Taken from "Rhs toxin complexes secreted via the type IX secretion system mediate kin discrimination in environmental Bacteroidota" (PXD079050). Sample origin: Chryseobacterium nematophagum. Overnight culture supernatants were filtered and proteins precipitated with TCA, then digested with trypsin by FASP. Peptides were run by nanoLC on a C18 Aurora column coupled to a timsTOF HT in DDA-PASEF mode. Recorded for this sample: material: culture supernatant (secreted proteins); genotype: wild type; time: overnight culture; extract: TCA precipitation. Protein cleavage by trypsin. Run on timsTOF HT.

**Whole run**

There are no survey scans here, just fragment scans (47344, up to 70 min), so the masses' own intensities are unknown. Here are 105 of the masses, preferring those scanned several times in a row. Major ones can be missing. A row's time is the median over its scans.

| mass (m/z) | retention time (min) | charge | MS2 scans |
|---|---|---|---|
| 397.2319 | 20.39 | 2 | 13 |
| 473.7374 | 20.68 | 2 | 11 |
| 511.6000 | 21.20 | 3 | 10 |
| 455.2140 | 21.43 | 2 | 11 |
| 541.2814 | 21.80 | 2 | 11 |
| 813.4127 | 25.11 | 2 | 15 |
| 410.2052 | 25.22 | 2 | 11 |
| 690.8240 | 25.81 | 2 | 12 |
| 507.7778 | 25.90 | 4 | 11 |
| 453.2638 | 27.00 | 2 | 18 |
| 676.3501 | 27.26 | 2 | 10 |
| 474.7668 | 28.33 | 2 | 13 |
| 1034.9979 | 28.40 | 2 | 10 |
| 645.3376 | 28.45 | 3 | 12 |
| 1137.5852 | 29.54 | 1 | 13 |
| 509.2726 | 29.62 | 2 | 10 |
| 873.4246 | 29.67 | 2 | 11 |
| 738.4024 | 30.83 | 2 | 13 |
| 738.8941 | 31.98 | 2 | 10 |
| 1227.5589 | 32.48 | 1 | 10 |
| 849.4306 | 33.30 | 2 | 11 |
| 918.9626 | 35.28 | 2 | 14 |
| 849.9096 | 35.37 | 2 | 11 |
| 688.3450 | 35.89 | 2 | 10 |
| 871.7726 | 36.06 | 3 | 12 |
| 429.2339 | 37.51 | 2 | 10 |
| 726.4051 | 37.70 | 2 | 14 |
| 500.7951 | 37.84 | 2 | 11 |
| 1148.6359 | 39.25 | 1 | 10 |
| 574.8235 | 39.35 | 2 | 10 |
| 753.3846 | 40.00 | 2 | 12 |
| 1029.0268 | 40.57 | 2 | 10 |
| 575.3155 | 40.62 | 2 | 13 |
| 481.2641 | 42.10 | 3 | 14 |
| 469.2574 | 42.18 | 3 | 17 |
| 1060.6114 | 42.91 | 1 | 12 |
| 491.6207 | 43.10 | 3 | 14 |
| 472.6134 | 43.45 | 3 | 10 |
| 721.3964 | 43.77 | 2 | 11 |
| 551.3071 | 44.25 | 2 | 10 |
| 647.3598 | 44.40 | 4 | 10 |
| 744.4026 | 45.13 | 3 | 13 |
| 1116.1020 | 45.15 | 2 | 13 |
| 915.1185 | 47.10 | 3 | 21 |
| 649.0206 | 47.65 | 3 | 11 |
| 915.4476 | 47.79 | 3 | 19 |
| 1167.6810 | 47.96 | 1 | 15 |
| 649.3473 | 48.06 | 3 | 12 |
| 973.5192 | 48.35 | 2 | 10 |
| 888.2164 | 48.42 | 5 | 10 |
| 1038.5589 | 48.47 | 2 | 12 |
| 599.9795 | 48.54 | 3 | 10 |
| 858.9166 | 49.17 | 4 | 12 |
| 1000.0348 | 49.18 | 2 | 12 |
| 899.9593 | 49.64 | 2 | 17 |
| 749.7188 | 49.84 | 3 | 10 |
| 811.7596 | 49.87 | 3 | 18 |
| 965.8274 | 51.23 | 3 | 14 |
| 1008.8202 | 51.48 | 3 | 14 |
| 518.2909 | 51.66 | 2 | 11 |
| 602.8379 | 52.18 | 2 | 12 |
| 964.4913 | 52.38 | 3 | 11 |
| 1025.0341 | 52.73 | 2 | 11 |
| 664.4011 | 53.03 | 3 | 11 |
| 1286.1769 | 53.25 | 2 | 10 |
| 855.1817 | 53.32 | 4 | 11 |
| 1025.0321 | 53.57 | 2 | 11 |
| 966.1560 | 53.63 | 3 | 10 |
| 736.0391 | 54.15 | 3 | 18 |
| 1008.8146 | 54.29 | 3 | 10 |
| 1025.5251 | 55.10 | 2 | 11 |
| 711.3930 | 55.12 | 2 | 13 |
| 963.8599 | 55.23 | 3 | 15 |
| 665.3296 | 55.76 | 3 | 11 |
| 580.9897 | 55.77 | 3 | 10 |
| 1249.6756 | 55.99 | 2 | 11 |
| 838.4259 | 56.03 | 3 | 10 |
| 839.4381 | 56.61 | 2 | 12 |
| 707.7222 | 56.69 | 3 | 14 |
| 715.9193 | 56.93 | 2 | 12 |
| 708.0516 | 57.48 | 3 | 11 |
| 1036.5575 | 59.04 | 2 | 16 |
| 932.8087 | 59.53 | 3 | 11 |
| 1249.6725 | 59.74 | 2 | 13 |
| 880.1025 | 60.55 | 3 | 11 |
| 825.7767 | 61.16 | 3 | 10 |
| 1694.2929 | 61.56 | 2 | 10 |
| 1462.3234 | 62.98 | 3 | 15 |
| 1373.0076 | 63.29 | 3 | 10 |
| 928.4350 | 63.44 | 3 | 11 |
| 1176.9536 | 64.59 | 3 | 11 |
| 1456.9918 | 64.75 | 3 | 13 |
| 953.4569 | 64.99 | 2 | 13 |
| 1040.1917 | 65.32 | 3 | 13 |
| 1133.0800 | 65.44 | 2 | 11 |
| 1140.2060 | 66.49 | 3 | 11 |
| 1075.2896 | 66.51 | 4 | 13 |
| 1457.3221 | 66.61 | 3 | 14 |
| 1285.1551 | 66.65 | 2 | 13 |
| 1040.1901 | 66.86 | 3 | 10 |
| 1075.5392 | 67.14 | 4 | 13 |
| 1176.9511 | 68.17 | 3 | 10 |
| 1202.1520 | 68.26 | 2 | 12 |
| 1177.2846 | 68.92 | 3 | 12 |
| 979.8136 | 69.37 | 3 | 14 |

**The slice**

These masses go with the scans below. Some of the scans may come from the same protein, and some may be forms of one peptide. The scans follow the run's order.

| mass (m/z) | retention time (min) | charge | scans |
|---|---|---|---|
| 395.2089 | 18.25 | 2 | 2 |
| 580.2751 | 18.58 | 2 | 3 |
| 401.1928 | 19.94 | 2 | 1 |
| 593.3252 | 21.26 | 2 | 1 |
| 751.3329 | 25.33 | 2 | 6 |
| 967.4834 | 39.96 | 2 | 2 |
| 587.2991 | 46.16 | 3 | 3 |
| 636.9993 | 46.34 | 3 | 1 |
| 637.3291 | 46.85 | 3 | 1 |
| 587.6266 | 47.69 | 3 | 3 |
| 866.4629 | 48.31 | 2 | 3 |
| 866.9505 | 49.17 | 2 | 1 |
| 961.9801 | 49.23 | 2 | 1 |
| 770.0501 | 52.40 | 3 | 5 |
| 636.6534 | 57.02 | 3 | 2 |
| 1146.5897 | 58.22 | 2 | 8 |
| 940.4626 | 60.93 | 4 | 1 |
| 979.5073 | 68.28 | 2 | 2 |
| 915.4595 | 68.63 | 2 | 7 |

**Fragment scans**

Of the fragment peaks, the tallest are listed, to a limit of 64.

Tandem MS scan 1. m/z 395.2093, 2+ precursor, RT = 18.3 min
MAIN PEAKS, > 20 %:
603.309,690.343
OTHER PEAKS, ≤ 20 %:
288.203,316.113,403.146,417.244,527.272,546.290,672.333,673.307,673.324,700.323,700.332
Interpretation: VSGEEIR
Confidence: confident
What each peak is: y2+ = 288.203; internal GEE = 316.113; internal SGEE = 403.146; y3+ = 417.244; y4+ = 546.290; y5+ = 603.309; y6-H2O+ = 672.333; y6+ = 690.343

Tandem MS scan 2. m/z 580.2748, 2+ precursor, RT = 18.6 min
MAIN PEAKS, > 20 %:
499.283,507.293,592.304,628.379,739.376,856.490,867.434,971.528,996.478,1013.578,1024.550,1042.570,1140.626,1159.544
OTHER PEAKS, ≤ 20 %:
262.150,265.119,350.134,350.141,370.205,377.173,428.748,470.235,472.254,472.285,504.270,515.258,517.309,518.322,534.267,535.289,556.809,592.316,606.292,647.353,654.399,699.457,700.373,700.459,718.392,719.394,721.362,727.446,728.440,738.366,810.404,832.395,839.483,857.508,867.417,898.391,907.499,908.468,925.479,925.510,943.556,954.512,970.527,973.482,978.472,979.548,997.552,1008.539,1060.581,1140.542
Interpretation: YEGAFSKDSR
Confidence: confident
What each peak is: y2+ = 262.150; a2+ = 265.119; b3+ = 350.134; y3+ = 377.173; y5+ = 592.304; y6-H2O+ = 721.362; y6+ = 739.376; y7+ = 810.404; y8+ = 867.434; b8+ = 898.391; y9-H2O+ = 978.472; y9+ = 996.478

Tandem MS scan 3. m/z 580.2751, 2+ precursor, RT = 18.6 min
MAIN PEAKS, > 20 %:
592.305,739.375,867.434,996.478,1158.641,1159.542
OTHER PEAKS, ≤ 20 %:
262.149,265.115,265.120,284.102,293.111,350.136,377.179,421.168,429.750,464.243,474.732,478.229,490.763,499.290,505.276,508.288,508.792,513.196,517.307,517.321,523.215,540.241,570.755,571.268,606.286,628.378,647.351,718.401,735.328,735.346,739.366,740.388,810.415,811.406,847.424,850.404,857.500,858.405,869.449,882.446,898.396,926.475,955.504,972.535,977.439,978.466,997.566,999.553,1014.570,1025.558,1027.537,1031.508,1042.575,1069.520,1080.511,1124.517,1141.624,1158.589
Same precursor as scan 2 and at about the same time. Shared peaks include scan 2's b8+, y2+, y3+, y5+, y6+, y7+, y8+ and y9+.
Interpretation: YEGAFSKDSR
Confidence: confident
What each peak is: y2+ = 262.149; a2+ = 265.120; b2+ = 293.111; b3+ = 350.136; y3+ = 377.179; b4+ = 421.168; internal FSKD = 478.229; y4+ = 505.276; precursor-H2O++ = 571.268; y5+ = 592.305; y6+ = 739.375; y7+ = 810.415; y8-NH3+ = 850.404; y8+ = 867.434; b8+ = 898.396; y9-H2O+ = 978.466; y9+ = 996.478; precursor+ = 1159.542

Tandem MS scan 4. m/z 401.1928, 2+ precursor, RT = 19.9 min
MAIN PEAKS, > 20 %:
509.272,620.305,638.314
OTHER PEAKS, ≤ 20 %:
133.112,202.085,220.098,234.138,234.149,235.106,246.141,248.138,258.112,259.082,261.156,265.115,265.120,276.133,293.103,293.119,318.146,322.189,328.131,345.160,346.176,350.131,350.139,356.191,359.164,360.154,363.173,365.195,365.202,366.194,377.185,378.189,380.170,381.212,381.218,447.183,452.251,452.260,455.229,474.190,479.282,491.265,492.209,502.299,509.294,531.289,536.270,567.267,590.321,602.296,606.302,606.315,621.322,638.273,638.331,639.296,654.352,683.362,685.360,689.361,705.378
Compared with scan 2, this peptide measures about 358.16 Da lighter. Shared peaks include scan 2's b3+. Shifted by that mass: scan 2's y6+ to 381.212 (y3+ here), y7+ to 452.251 (y4+ here), y8+ to 509.272 (y5+ here), y9+ to 638.314 (y6+ here).
Interpretation: YEGAFSK
Confidence: confident
What each peak is: y2+ = 234.149; internal FS = 235.106; a2+ = 265.120; internal GAF = 276.133; b3+ = 350.131; y3+ = 381.212; y4+ = 452.251; y5-H2O+ = 491.265; y5+ = 509.272; y6-H2O+ = 620.305; y6+ = 638.314

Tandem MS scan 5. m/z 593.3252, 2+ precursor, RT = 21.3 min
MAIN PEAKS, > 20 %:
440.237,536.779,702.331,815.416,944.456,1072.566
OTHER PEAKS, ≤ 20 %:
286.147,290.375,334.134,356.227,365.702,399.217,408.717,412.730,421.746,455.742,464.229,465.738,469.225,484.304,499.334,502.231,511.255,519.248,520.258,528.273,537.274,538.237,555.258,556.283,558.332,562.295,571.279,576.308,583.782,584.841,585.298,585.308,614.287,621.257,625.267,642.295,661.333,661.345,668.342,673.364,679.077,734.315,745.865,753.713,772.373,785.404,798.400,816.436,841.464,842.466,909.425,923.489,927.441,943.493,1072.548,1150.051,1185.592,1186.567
Interpretation: IKEIFDHQR
Confidence: confident
What each peak is: y2-NH3+ = 286.147; y3+ = 440.237; y8-NH3++ = 528.273; y8++ = 536.779; y4-NH3+ = 538.237; y4+ = 555.258; y5+ = 702.331; y6+ = 815.416; y7-NH3+ = 927.441; y7+ = 944.456; y8+ = 1072.548

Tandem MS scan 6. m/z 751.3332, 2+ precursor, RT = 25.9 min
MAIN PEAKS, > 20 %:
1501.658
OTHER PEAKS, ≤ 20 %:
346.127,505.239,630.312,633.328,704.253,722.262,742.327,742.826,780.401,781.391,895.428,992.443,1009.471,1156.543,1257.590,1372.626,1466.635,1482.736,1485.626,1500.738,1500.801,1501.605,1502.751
Interpretation: EDTFNDFKENSR
Confidence: confident
What each peak is: b3+ = 346.127; y4+ = 505.239; y5+ = 633.328; b6-H2O+ = 704.253; b6+ = 722.262; precursor-H2O++ = 742.327; precursor-NH3++ = 742.826; y6+ = 780.401; y7+ = 895.428; y8-NH3+ = 992.443; y8+ = 1009.471; y9+ = 1156.543; y10+ = 1257.590; y11+ = 1372.626; precursor+ = 1501.658

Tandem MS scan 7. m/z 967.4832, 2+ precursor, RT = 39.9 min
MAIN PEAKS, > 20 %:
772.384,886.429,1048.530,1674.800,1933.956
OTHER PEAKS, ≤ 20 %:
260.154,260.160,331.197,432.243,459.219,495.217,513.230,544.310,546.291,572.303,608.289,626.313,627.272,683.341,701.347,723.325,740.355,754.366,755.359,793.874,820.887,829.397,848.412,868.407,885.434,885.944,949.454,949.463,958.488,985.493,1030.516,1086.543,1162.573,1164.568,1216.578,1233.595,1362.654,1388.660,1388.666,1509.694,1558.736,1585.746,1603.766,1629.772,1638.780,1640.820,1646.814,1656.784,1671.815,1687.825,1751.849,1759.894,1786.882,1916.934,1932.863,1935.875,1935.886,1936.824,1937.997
Interpretation: unknown

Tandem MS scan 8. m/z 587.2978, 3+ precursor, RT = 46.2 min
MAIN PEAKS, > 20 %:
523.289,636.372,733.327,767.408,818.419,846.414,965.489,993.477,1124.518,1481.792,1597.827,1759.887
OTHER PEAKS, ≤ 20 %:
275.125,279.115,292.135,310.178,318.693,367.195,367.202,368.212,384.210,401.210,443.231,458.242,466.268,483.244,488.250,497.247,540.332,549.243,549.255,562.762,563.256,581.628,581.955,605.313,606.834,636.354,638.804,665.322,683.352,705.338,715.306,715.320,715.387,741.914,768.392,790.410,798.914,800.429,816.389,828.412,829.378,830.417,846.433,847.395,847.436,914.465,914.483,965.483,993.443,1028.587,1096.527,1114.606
Interpretation: YDNRPSLFMLGVGYK
Confidence: confident
What each peak is: b4++ = 275.125; internal FM = 279.115; y2+ = 310.178; y6++ = 318.693; y3+ = 367.195; y7++ = 384.210; y4+ = 466.268; b8++ = 497.247; y5+ = 523.289; b4+ = 549.243; b9++ = 562.762; precursor-NH3+++ = 581.628; y6+ = 636.372; b11-H2O++ = 638.804; a6+ = 705.338; b6-H2O+ = 715.320; b6+ = 733.327; y7+ = 767.408; y14-NH3++ = 790.410; y14++ = 798.914; a7+ = 818.419; b7-H2O+ = 828.412; b7-NH3+ = 829.378; b7+ = 846.414; y8+ = 914.483; a8+ = 965.483; b8+ = 993.477; a9+ = 1096.527; y10+ = 1114.606; b9+ = 1124.518; y13+ = 1481.792; precursor+ = 1759.887

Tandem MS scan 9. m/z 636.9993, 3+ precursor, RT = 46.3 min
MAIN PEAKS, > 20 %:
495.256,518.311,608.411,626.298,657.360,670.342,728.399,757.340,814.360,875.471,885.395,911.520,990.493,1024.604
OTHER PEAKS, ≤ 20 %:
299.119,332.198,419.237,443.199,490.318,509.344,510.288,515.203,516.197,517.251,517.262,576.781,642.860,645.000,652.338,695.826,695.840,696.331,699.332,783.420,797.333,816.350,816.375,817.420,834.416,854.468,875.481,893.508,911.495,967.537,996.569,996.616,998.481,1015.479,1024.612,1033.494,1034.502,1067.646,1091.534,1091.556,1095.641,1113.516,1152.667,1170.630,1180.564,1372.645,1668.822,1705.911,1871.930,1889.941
Interpretation: KLPGLVSTDIAGMMYQGK
Confidence: confident
What each peak is: y3+ = 332.198; y8++ = 443.199; y4+ = 495.256; b5+ = 509.344; b6+ = 608.411; y5+ = 626.298; y6+ = 757.340; y7-NH3+ = 797.333; y7+ = 814.360; y16++ = 834.416; y8+ = 885.395; b9-H2O+ = 893.508; b9+ = 911.520; a10+ = 996.616; y9+ = 998.481; b10+ = 1024.604; a11+ = 1067.646; b11+ = 1095.641; y10+ = 1113.516; b12+ = 1152.667

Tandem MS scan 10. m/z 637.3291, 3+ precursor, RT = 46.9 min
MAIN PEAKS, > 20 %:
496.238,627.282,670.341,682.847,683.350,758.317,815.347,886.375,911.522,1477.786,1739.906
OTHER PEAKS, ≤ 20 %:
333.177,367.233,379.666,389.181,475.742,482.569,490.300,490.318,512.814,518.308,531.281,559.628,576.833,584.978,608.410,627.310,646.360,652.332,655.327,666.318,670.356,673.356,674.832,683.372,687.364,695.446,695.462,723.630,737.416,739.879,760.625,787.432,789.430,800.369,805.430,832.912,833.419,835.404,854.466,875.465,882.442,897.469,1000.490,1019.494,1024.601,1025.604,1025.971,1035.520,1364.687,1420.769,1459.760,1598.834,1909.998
Relative to scan 9, the neutral mass is about 0.99 Da heavier. Shared peaks include scan 9's b6+, b9+ and b10+. Shifted by that mass: that scan's y4+ to 496.238, y5+ to 627.282, y6+ to 758.317, y7+ to 815.347, y8+ to 886.375.
Interpretation: KLPGLVSTDIAGMMYQ[+0.9840]GK
Confidence: probable
What each peak is: y3+ = 333.177; internal PGLV = 367.233; y6++ = 379.666; y4+ = 496.238; b10++ = 512.814; b12++ = 576.833; b6+ = 608.410; y5+ = 627.282; b7+ = 695.446; y6+ = 758.317; y7+ = 815.347; b17++ = 882.442; y8+ = 886.375; b9+ = 911.522; b10+ = 1024.601; b10+ isotope = 1025.604

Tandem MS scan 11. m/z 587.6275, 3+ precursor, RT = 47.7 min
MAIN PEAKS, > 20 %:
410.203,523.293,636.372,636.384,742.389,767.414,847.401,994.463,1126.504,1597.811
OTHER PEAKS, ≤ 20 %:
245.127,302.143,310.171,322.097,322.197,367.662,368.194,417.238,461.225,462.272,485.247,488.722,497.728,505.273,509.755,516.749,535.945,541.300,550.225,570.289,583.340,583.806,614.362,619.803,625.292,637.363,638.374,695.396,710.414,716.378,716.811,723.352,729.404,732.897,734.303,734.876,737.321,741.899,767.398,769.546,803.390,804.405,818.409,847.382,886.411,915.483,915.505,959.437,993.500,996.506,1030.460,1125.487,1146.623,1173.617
Compared with scan 8, this peptide measures about 0.99 Da heavier. Recurring here: scan 8's y2+, y5+, y6+ and y7+. Moved by the same mass: that scan's b4+ to 550.225, b6+ to 734.303, b7+ to 847.401, b8+ to 994.463, b9+ to 1125.487.
Interpretation: YDN[+0.9840]RPSLFMLGVGYK
Confidence: probable
What each peak is: y2+ = 310.171; b6++ = 367.662; b8-H2O++ = 488.722; b8++ = 497.728; y5+ = 523.293; b4+ = 550.225; b10++ = 619.803; y6+ = 636.372; y13-H2O++ = 732.897; b6+ = 734.303; y13++ = 741.899; y7+ = 767.414; b7+ = 847.401; b8+ = 994.463; b9+ = 1125.487; y14+ = 1597.811

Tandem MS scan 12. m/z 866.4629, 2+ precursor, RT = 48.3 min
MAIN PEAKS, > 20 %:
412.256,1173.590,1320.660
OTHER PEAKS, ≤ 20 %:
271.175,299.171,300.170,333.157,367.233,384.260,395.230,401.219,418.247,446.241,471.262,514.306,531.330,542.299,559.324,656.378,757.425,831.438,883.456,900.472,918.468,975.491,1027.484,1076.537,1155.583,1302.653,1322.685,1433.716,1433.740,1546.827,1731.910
Interpretation: ANLIFPTGSPSWSNIK
Confidence: confident
What each peak is: a3+ = 271.175; b3+ = 299.171; a4+ = 384.260; b4-NH3+ = 395.230; b4+ = 412.256; a5+ = 531.330; b5-NH3+ = 542.299; b5+ = 559.324; b6+ = 656.378; b7+ = 757.425; y7+ = 831.438; y8+ = 918.468; y9+ = 975.491; y10+ = 1076.537; y11-H2O+ = 1155.583; y11+ = 1173.590; y12-H2O+ = 1302.653; y12+ = 1320.660; y13+ = 1433.740; y14+ = 1546.827; precursor+ = 1731.910

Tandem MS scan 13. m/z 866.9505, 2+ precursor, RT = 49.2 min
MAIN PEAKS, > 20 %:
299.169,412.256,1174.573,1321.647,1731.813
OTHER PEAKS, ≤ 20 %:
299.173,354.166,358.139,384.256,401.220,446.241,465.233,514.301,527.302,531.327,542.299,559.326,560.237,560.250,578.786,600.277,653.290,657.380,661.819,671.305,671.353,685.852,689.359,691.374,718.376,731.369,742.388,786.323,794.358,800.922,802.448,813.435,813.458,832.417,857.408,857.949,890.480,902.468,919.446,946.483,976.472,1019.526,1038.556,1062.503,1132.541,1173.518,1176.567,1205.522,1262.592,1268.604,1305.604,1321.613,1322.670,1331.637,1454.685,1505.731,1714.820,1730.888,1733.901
Against scan 12, this peptide measures about 0.98 Da heavier. Recurring here: scan 12's b3+, b4+ and b5+. Shifted by that mass: scan 12's y7+ to 832.417, y8+ to 919.446, y9+ to 976.472, y11+ to 1174.573, y12+ to 1321.647.
Interpretation: ANLIFPTGSPSWSN[+0.9840]IK
Confidence: likely
What each peak is: b3+ = 299.173; b4+ = 412.256; a5+ = 531.327; b5-NH3+ = 542.299; b5+ = 559.326; y11-H2O++ = 578.786; y7+ = 832.417; precursor-H2O++ = 857.949; y8+ = 919.446; y9+ = 976.472; y11+ = 1174.573; y12+ = 1321.647

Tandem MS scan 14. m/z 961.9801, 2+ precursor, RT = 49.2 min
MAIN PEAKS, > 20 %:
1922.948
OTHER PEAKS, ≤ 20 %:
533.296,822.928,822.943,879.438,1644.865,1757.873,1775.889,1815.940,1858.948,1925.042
Interpretation: YDNRPSLFM[+15.9949]LGVGYKF
Confidence: possible
What each peak is: y14++ = 822.928; b15++ = 879.438; y14+ = 1644.865; b15+ = 1757.873; precursor+ = 1922.948

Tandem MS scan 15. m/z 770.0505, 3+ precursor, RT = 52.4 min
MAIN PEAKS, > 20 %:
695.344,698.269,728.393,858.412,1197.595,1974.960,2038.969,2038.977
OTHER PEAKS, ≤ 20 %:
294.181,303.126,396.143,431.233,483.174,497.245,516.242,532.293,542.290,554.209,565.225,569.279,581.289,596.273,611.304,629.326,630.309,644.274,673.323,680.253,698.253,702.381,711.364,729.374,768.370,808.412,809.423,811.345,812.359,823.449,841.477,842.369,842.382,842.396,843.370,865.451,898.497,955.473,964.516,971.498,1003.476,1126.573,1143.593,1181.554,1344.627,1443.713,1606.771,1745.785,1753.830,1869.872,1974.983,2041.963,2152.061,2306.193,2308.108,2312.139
Interpretation: VGLPTSFYVM[+15.9949]PELYYTHFK
Confidence: confident
What each peak is: y2+ = 294.181; y3+ = 431.233; y4+ = 532.293; internal PTSFY = 596.273; y5+ = 695.344; b7+ = 702.381; y6+ = 858.412; b8+ = 865.451; b9+ = 964.516; y7+ = 971.498; y9+ = 1197.595; y10+ = 1344.627; y11+ = 1443.713; y12+ = 1606.771; y13+ = 1753.830; y16-CH4SO+ = 1974.960; y16+ = 2038.969; y17+ = 2152.061

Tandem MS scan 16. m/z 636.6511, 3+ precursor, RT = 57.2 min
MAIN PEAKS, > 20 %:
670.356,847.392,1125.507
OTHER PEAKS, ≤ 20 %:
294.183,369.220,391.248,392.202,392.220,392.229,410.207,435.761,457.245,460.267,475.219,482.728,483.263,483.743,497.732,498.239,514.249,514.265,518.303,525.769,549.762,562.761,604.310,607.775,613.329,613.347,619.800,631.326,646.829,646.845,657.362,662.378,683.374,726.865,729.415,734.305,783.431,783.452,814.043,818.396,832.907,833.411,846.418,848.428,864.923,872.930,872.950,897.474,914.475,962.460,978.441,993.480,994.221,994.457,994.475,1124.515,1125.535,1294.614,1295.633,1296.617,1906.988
Relative to scan 11, the neutral mass is about 147.07 Da heavier. Recurring here: scan 11's b6+, b7+, b8+, b8++, b9+ and b10++. Moved by the same mass: that scan's y2+ to 457.245 (y3+ here), y5+ to 670.356 (y6+ here), y6+ to 783.431 (y7+ here), y7+ to 914.475 (y8+ here).
Interpretation: YDN[+0.9840]RPSLFMLGVGYKF
Confidence: probable
What each peak is: y2+ = 294.183; internal LFM = 392.202; y7++ = 392.220; y3+ = 457.245; b8++ = 497.732; y4+ = 514.265; y5+ = 613.329; b10++ = 619.800; y11++ = 631.326; y6+ = 670.356; b6+ = 734.305; y7+ = 783.431; b7+ = 847.392; y15++ = 872.950; y8+ = 914.475; b8+ = 994.457; b9+ = 1125.507; b11+ = 1295.633

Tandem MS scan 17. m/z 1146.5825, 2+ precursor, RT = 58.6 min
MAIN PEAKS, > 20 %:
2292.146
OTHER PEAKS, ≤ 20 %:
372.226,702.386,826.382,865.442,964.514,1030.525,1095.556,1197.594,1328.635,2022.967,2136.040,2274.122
Against scan 15, this peptide measures about 15.98 Da lighter. Shared peaks include scan 15's b7+, b8+, b9+ and y9+. Moved by the same mass: that scan's y10+ to 1328.635, y16+ to 2022.967, y17+ to 2136.040.
Interpretation: VGLPTSFYVMPELYYTHFK
Confidence: probable
What each peak is: b7+ = 702.386; b8+ = 865.442; b9+ = 964.514; b10+ = 1095.556; y9+ = 1197.594; y10+ = 1328.635; y16+ = 2022.967; y17+ = 2136.040; precursor+ = 2292.146

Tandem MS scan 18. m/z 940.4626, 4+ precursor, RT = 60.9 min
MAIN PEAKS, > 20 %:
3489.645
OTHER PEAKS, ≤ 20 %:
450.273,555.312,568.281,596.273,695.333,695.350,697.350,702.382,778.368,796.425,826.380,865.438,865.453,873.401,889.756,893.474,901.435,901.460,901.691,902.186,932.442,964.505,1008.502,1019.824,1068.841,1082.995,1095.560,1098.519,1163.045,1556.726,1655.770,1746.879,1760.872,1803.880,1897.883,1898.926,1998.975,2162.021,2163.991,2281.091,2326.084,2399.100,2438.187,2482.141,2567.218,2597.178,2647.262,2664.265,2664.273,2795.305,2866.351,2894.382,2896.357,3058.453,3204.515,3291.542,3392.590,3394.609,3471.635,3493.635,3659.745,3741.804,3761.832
Compared with scan 17, this peptide measures about 1466.67 Da heavier. Recurring here: scan 17's b7+, b8+, b9+ and b10+. Shifted by that mass: that scan's y9+ to 2664.265 (y22+ here), y10+ to 2795.305 (y23+ here), y16+ to 3489.645 (y29+ here).
Interpretation: VGLPTSFYVMPELYYTHFKNDFTDPVSNTTFK
Confidence: confident
What each peak is: b5-H2O+ = 450.273; b6+ = 555.312; internal PTSFY = 596.273; y6+ = 697.350; b7+ = 702.382; y7+ = 796.425; b8+ = 865.438; y8+ = 893.474; y30++++ = 901.435; y30++++ isotope = 901.691; y23+++ = 932.442; b9+ = 964.505; y9+ = 1008.502; y25+++ = 1019.824; y26+++ = 1068.841; b10+ = 1095.560; y19++ = 1163.045; b15+ = 1760.872; b17+ = 1998.975; y18+ = 2162.021; y20+ = 2438.187; y21+ = 2567.218; y22-NH3+ = 2647.262; y22+ = 2664.265; y23+ = 2795.305; b24+ = 2866.351; y24+ = 2894.382; y26+ = 3204.515; y27+ = 3291.542; y28+ = 3392.590; y29-H2O+ = 3471.635; y29+ = 3489.645; y31+ = 3659.745

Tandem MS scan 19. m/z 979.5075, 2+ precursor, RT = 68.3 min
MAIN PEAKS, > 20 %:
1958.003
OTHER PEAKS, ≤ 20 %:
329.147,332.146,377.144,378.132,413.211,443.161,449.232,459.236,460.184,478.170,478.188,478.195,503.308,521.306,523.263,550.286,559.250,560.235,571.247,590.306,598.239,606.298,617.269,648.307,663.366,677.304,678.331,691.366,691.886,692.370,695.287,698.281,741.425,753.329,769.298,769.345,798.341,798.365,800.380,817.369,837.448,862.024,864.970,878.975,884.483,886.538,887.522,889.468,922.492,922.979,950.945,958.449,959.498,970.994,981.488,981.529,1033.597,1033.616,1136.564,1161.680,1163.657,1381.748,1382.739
Interpretation: DNFTVGYQFGAQLEIKK
Confidence: probable
What each peak is: b3+ = 377.144; b4-H2O+ = 460.184; b4+ = 478.195; b5-H2O+ = 559.250; b5-NH3+ = 560.235; y12++ = 691.366; y15++ = 864.970; y8+ = 886.538; precursor-NH3++ = 970.994; y9+ = 1033.597; y10+ = 1161.680; y12+ = 1381.748; precursor+ = 1958.003

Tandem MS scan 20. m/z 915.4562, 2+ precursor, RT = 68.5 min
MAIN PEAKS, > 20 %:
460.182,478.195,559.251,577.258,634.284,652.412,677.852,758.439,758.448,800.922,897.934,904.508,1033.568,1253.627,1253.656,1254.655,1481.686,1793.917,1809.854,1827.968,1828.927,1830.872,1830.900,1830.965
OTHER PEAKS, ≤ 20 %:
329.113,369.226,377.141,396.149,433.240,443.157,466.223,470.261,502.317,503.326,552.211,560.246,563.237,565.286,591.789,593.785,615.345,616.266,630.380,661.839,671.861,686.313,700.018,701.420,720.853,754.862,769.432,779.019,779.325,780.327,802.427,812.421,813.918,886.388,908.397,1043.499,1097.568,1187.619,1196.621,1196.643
Against scan 19, this peptide measures about 128.10 Da lighter. Recurring here: scan 19's b3+ and b4+. Shifted by that mass, divided by the ion's charge: scan 19's y8+ to 758.439 (y7+ here), y10+ to 1033.568 (y9+ here), y12+ to 1253.656 (y11+ here), y15++ to 800.922 (y14++ here).
Interpretation: DNFTVGYQFGAQLEIK
Confidence: confident
What each peak is: b3+ = 377.141; b4-H2O+ = 460.182; b4+ = 478.195; y4+ = 502.317; b5-H2O+ = 559.251; b5-NH3+ = 560.246; b5+ = 577.258; b6-H2O+ = 616.266; y5+ = 630.380; b6+ = 634.284; y6+ = 701.420; y7+ = 758.439; b7-H2O+ = 779.325; b7-NH3+ = 780.327; y14++ = 800.922; y9+ = 1033.568; y10+ = 1196.621; y11+ = 1253.656; y11+ isotope = 1254.655

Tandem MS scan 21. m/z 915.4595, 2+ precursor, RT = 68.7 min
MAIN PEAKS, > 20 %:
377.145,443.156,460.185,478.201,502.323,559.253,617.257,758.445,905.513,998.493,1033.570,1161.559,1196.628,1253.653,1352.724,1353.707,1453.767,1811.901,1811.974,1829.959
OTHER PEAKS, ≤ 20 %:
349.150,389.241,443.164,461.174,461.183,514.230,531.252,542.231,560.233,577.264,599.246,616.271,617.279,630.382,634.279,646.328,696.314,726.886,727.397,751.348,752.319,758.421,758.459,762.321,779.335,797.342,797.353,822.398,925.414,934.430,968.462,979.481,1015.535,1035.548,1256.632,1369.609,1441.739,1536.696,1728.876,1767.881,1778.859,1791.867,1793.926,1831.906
Same precursor as scan 20 and at about the same time. Recurring here: scan 20's b5+, b6+, y4+, y5+, y7+, y9+, y10+ and y11+.
Interpretation: DNFTVGYQFGAQLEIK
Confidence: confident
What each peak is: a3+ = 349.150; b3+ = 377.145; y3+ = 389.241; b4-H2O+ = 460.185; b4-NH3+ = 461.174; b4+ = 478.201; y4+ = 502.323; b5-H2O+ = 559.253; b5-NH3+ = 560.233; b5+ = 577.264; b6-H2O+ = 616.271; b6-NH3+ = 617.257; y5+ = 630.382; b6+ = 634.279; y13++ = 727.397; y7+ = 758.445; b7-H2O+ = 779.335; b7+ = 797.342; y8+ = 905.513; b8+ = 925.414; y9+ = 1033.570; y10+ = 1196.628; y11+ = 1253.653; y12+ = 1352.724; y13+ = 1453.767

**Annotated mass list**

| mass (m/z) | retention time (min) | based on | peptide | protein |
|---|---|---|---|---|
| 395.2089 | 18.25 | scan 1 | VSGEEIR | PorT family protein (A0A3M7LHW3) |
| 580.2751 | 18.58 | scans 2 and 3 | YEGAFSKDSR | PorT family protein (A0A3M7LHW3) |
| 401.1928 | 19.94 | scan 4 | YEGAFSK | PorT family protein (A0A3M7LHW3) |
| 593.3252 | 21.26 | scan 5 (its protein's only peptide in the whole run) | IKEIFDHQR | panC (rests on one peptide) |
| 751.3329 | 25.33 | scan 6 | EDTFNDFKENSR | PorT family protein (A0A3M7LHW3) |
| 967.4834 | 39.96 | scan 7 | unassigned | - |
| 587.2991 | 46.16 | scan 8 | YDNRPSLFMLGVGYK | PorT family protein (A0A3M7LHW3) |
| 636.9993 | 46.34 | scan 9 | KLPGLVSTDIAGMMYQGK | TonB-dependent receptor (A0A3M7TGA2) |
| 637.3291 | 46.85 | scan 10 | KLPGLVSTDIAGMMYQ[+0.9840]GK | TonB-dependent receptor (A0A3M7TGA2) |
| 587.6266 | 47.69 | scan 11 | YDN[+0.9840]RPSLFMLGVGYK | PorT family protein (A0A3M7LHW3) |
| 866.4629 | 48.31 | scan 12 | ANLIFPTGSPSWSNIK | PorT family protein (A0A3M7LHW3) |
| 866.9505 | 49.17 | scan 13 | ANLIFPTGSPSWSN[+0.9840]IK (uncertain) | PorT family protein (A0A3M7LHW3), if the peptide is right |
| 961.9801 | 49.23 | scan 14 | YDNRPSLFM[+15.9949]LGVGYKF (uncertain) | PorT family protein (A0A3M7LHW3), if the peptide is right |
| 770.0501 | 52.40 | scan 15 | VGLPTSFYVM[+15.9949]PELYYTHFK | PorT family protein (A0A3M7LHW3) |
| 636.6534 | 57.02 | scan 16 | YDN[+0.9840]RPSLFMLGVGYKF | PorT family protein (A0A3M7LHW3) |
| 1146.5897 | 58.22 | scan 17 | VGLPTSFYVMPELYYTHFK | PorT family protein (A0A3M7LHW3) |
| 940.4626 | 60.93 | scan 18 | VGLPTSFYVMPELYYTHFKNDFTDPVSNTTFK | PorT family protein (A0A3M7LHW3) |
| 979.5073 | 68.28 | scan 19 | DNFTVGYQFGAQLEIKK | PorT family protein (A0A3M7LHW3) |
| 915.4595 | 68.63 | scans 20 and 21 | DNFTVGYQFGAQLEIK | PorT family protein (A0A3M7LHW3) |

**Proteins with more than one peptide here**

- Scans 1, 2, 3, 4, 6, 8, 11, 12, 15, 16, 17, 18, 19, 20 and 21: 11 peptides of PorT family protein (D1632_01150, A0A3M7LHW3). These scans cover residues 26-41, 66-97, 133-161, 168-177 and 183-205 of its 205 residues. Scans 13 and 14 may belong here too.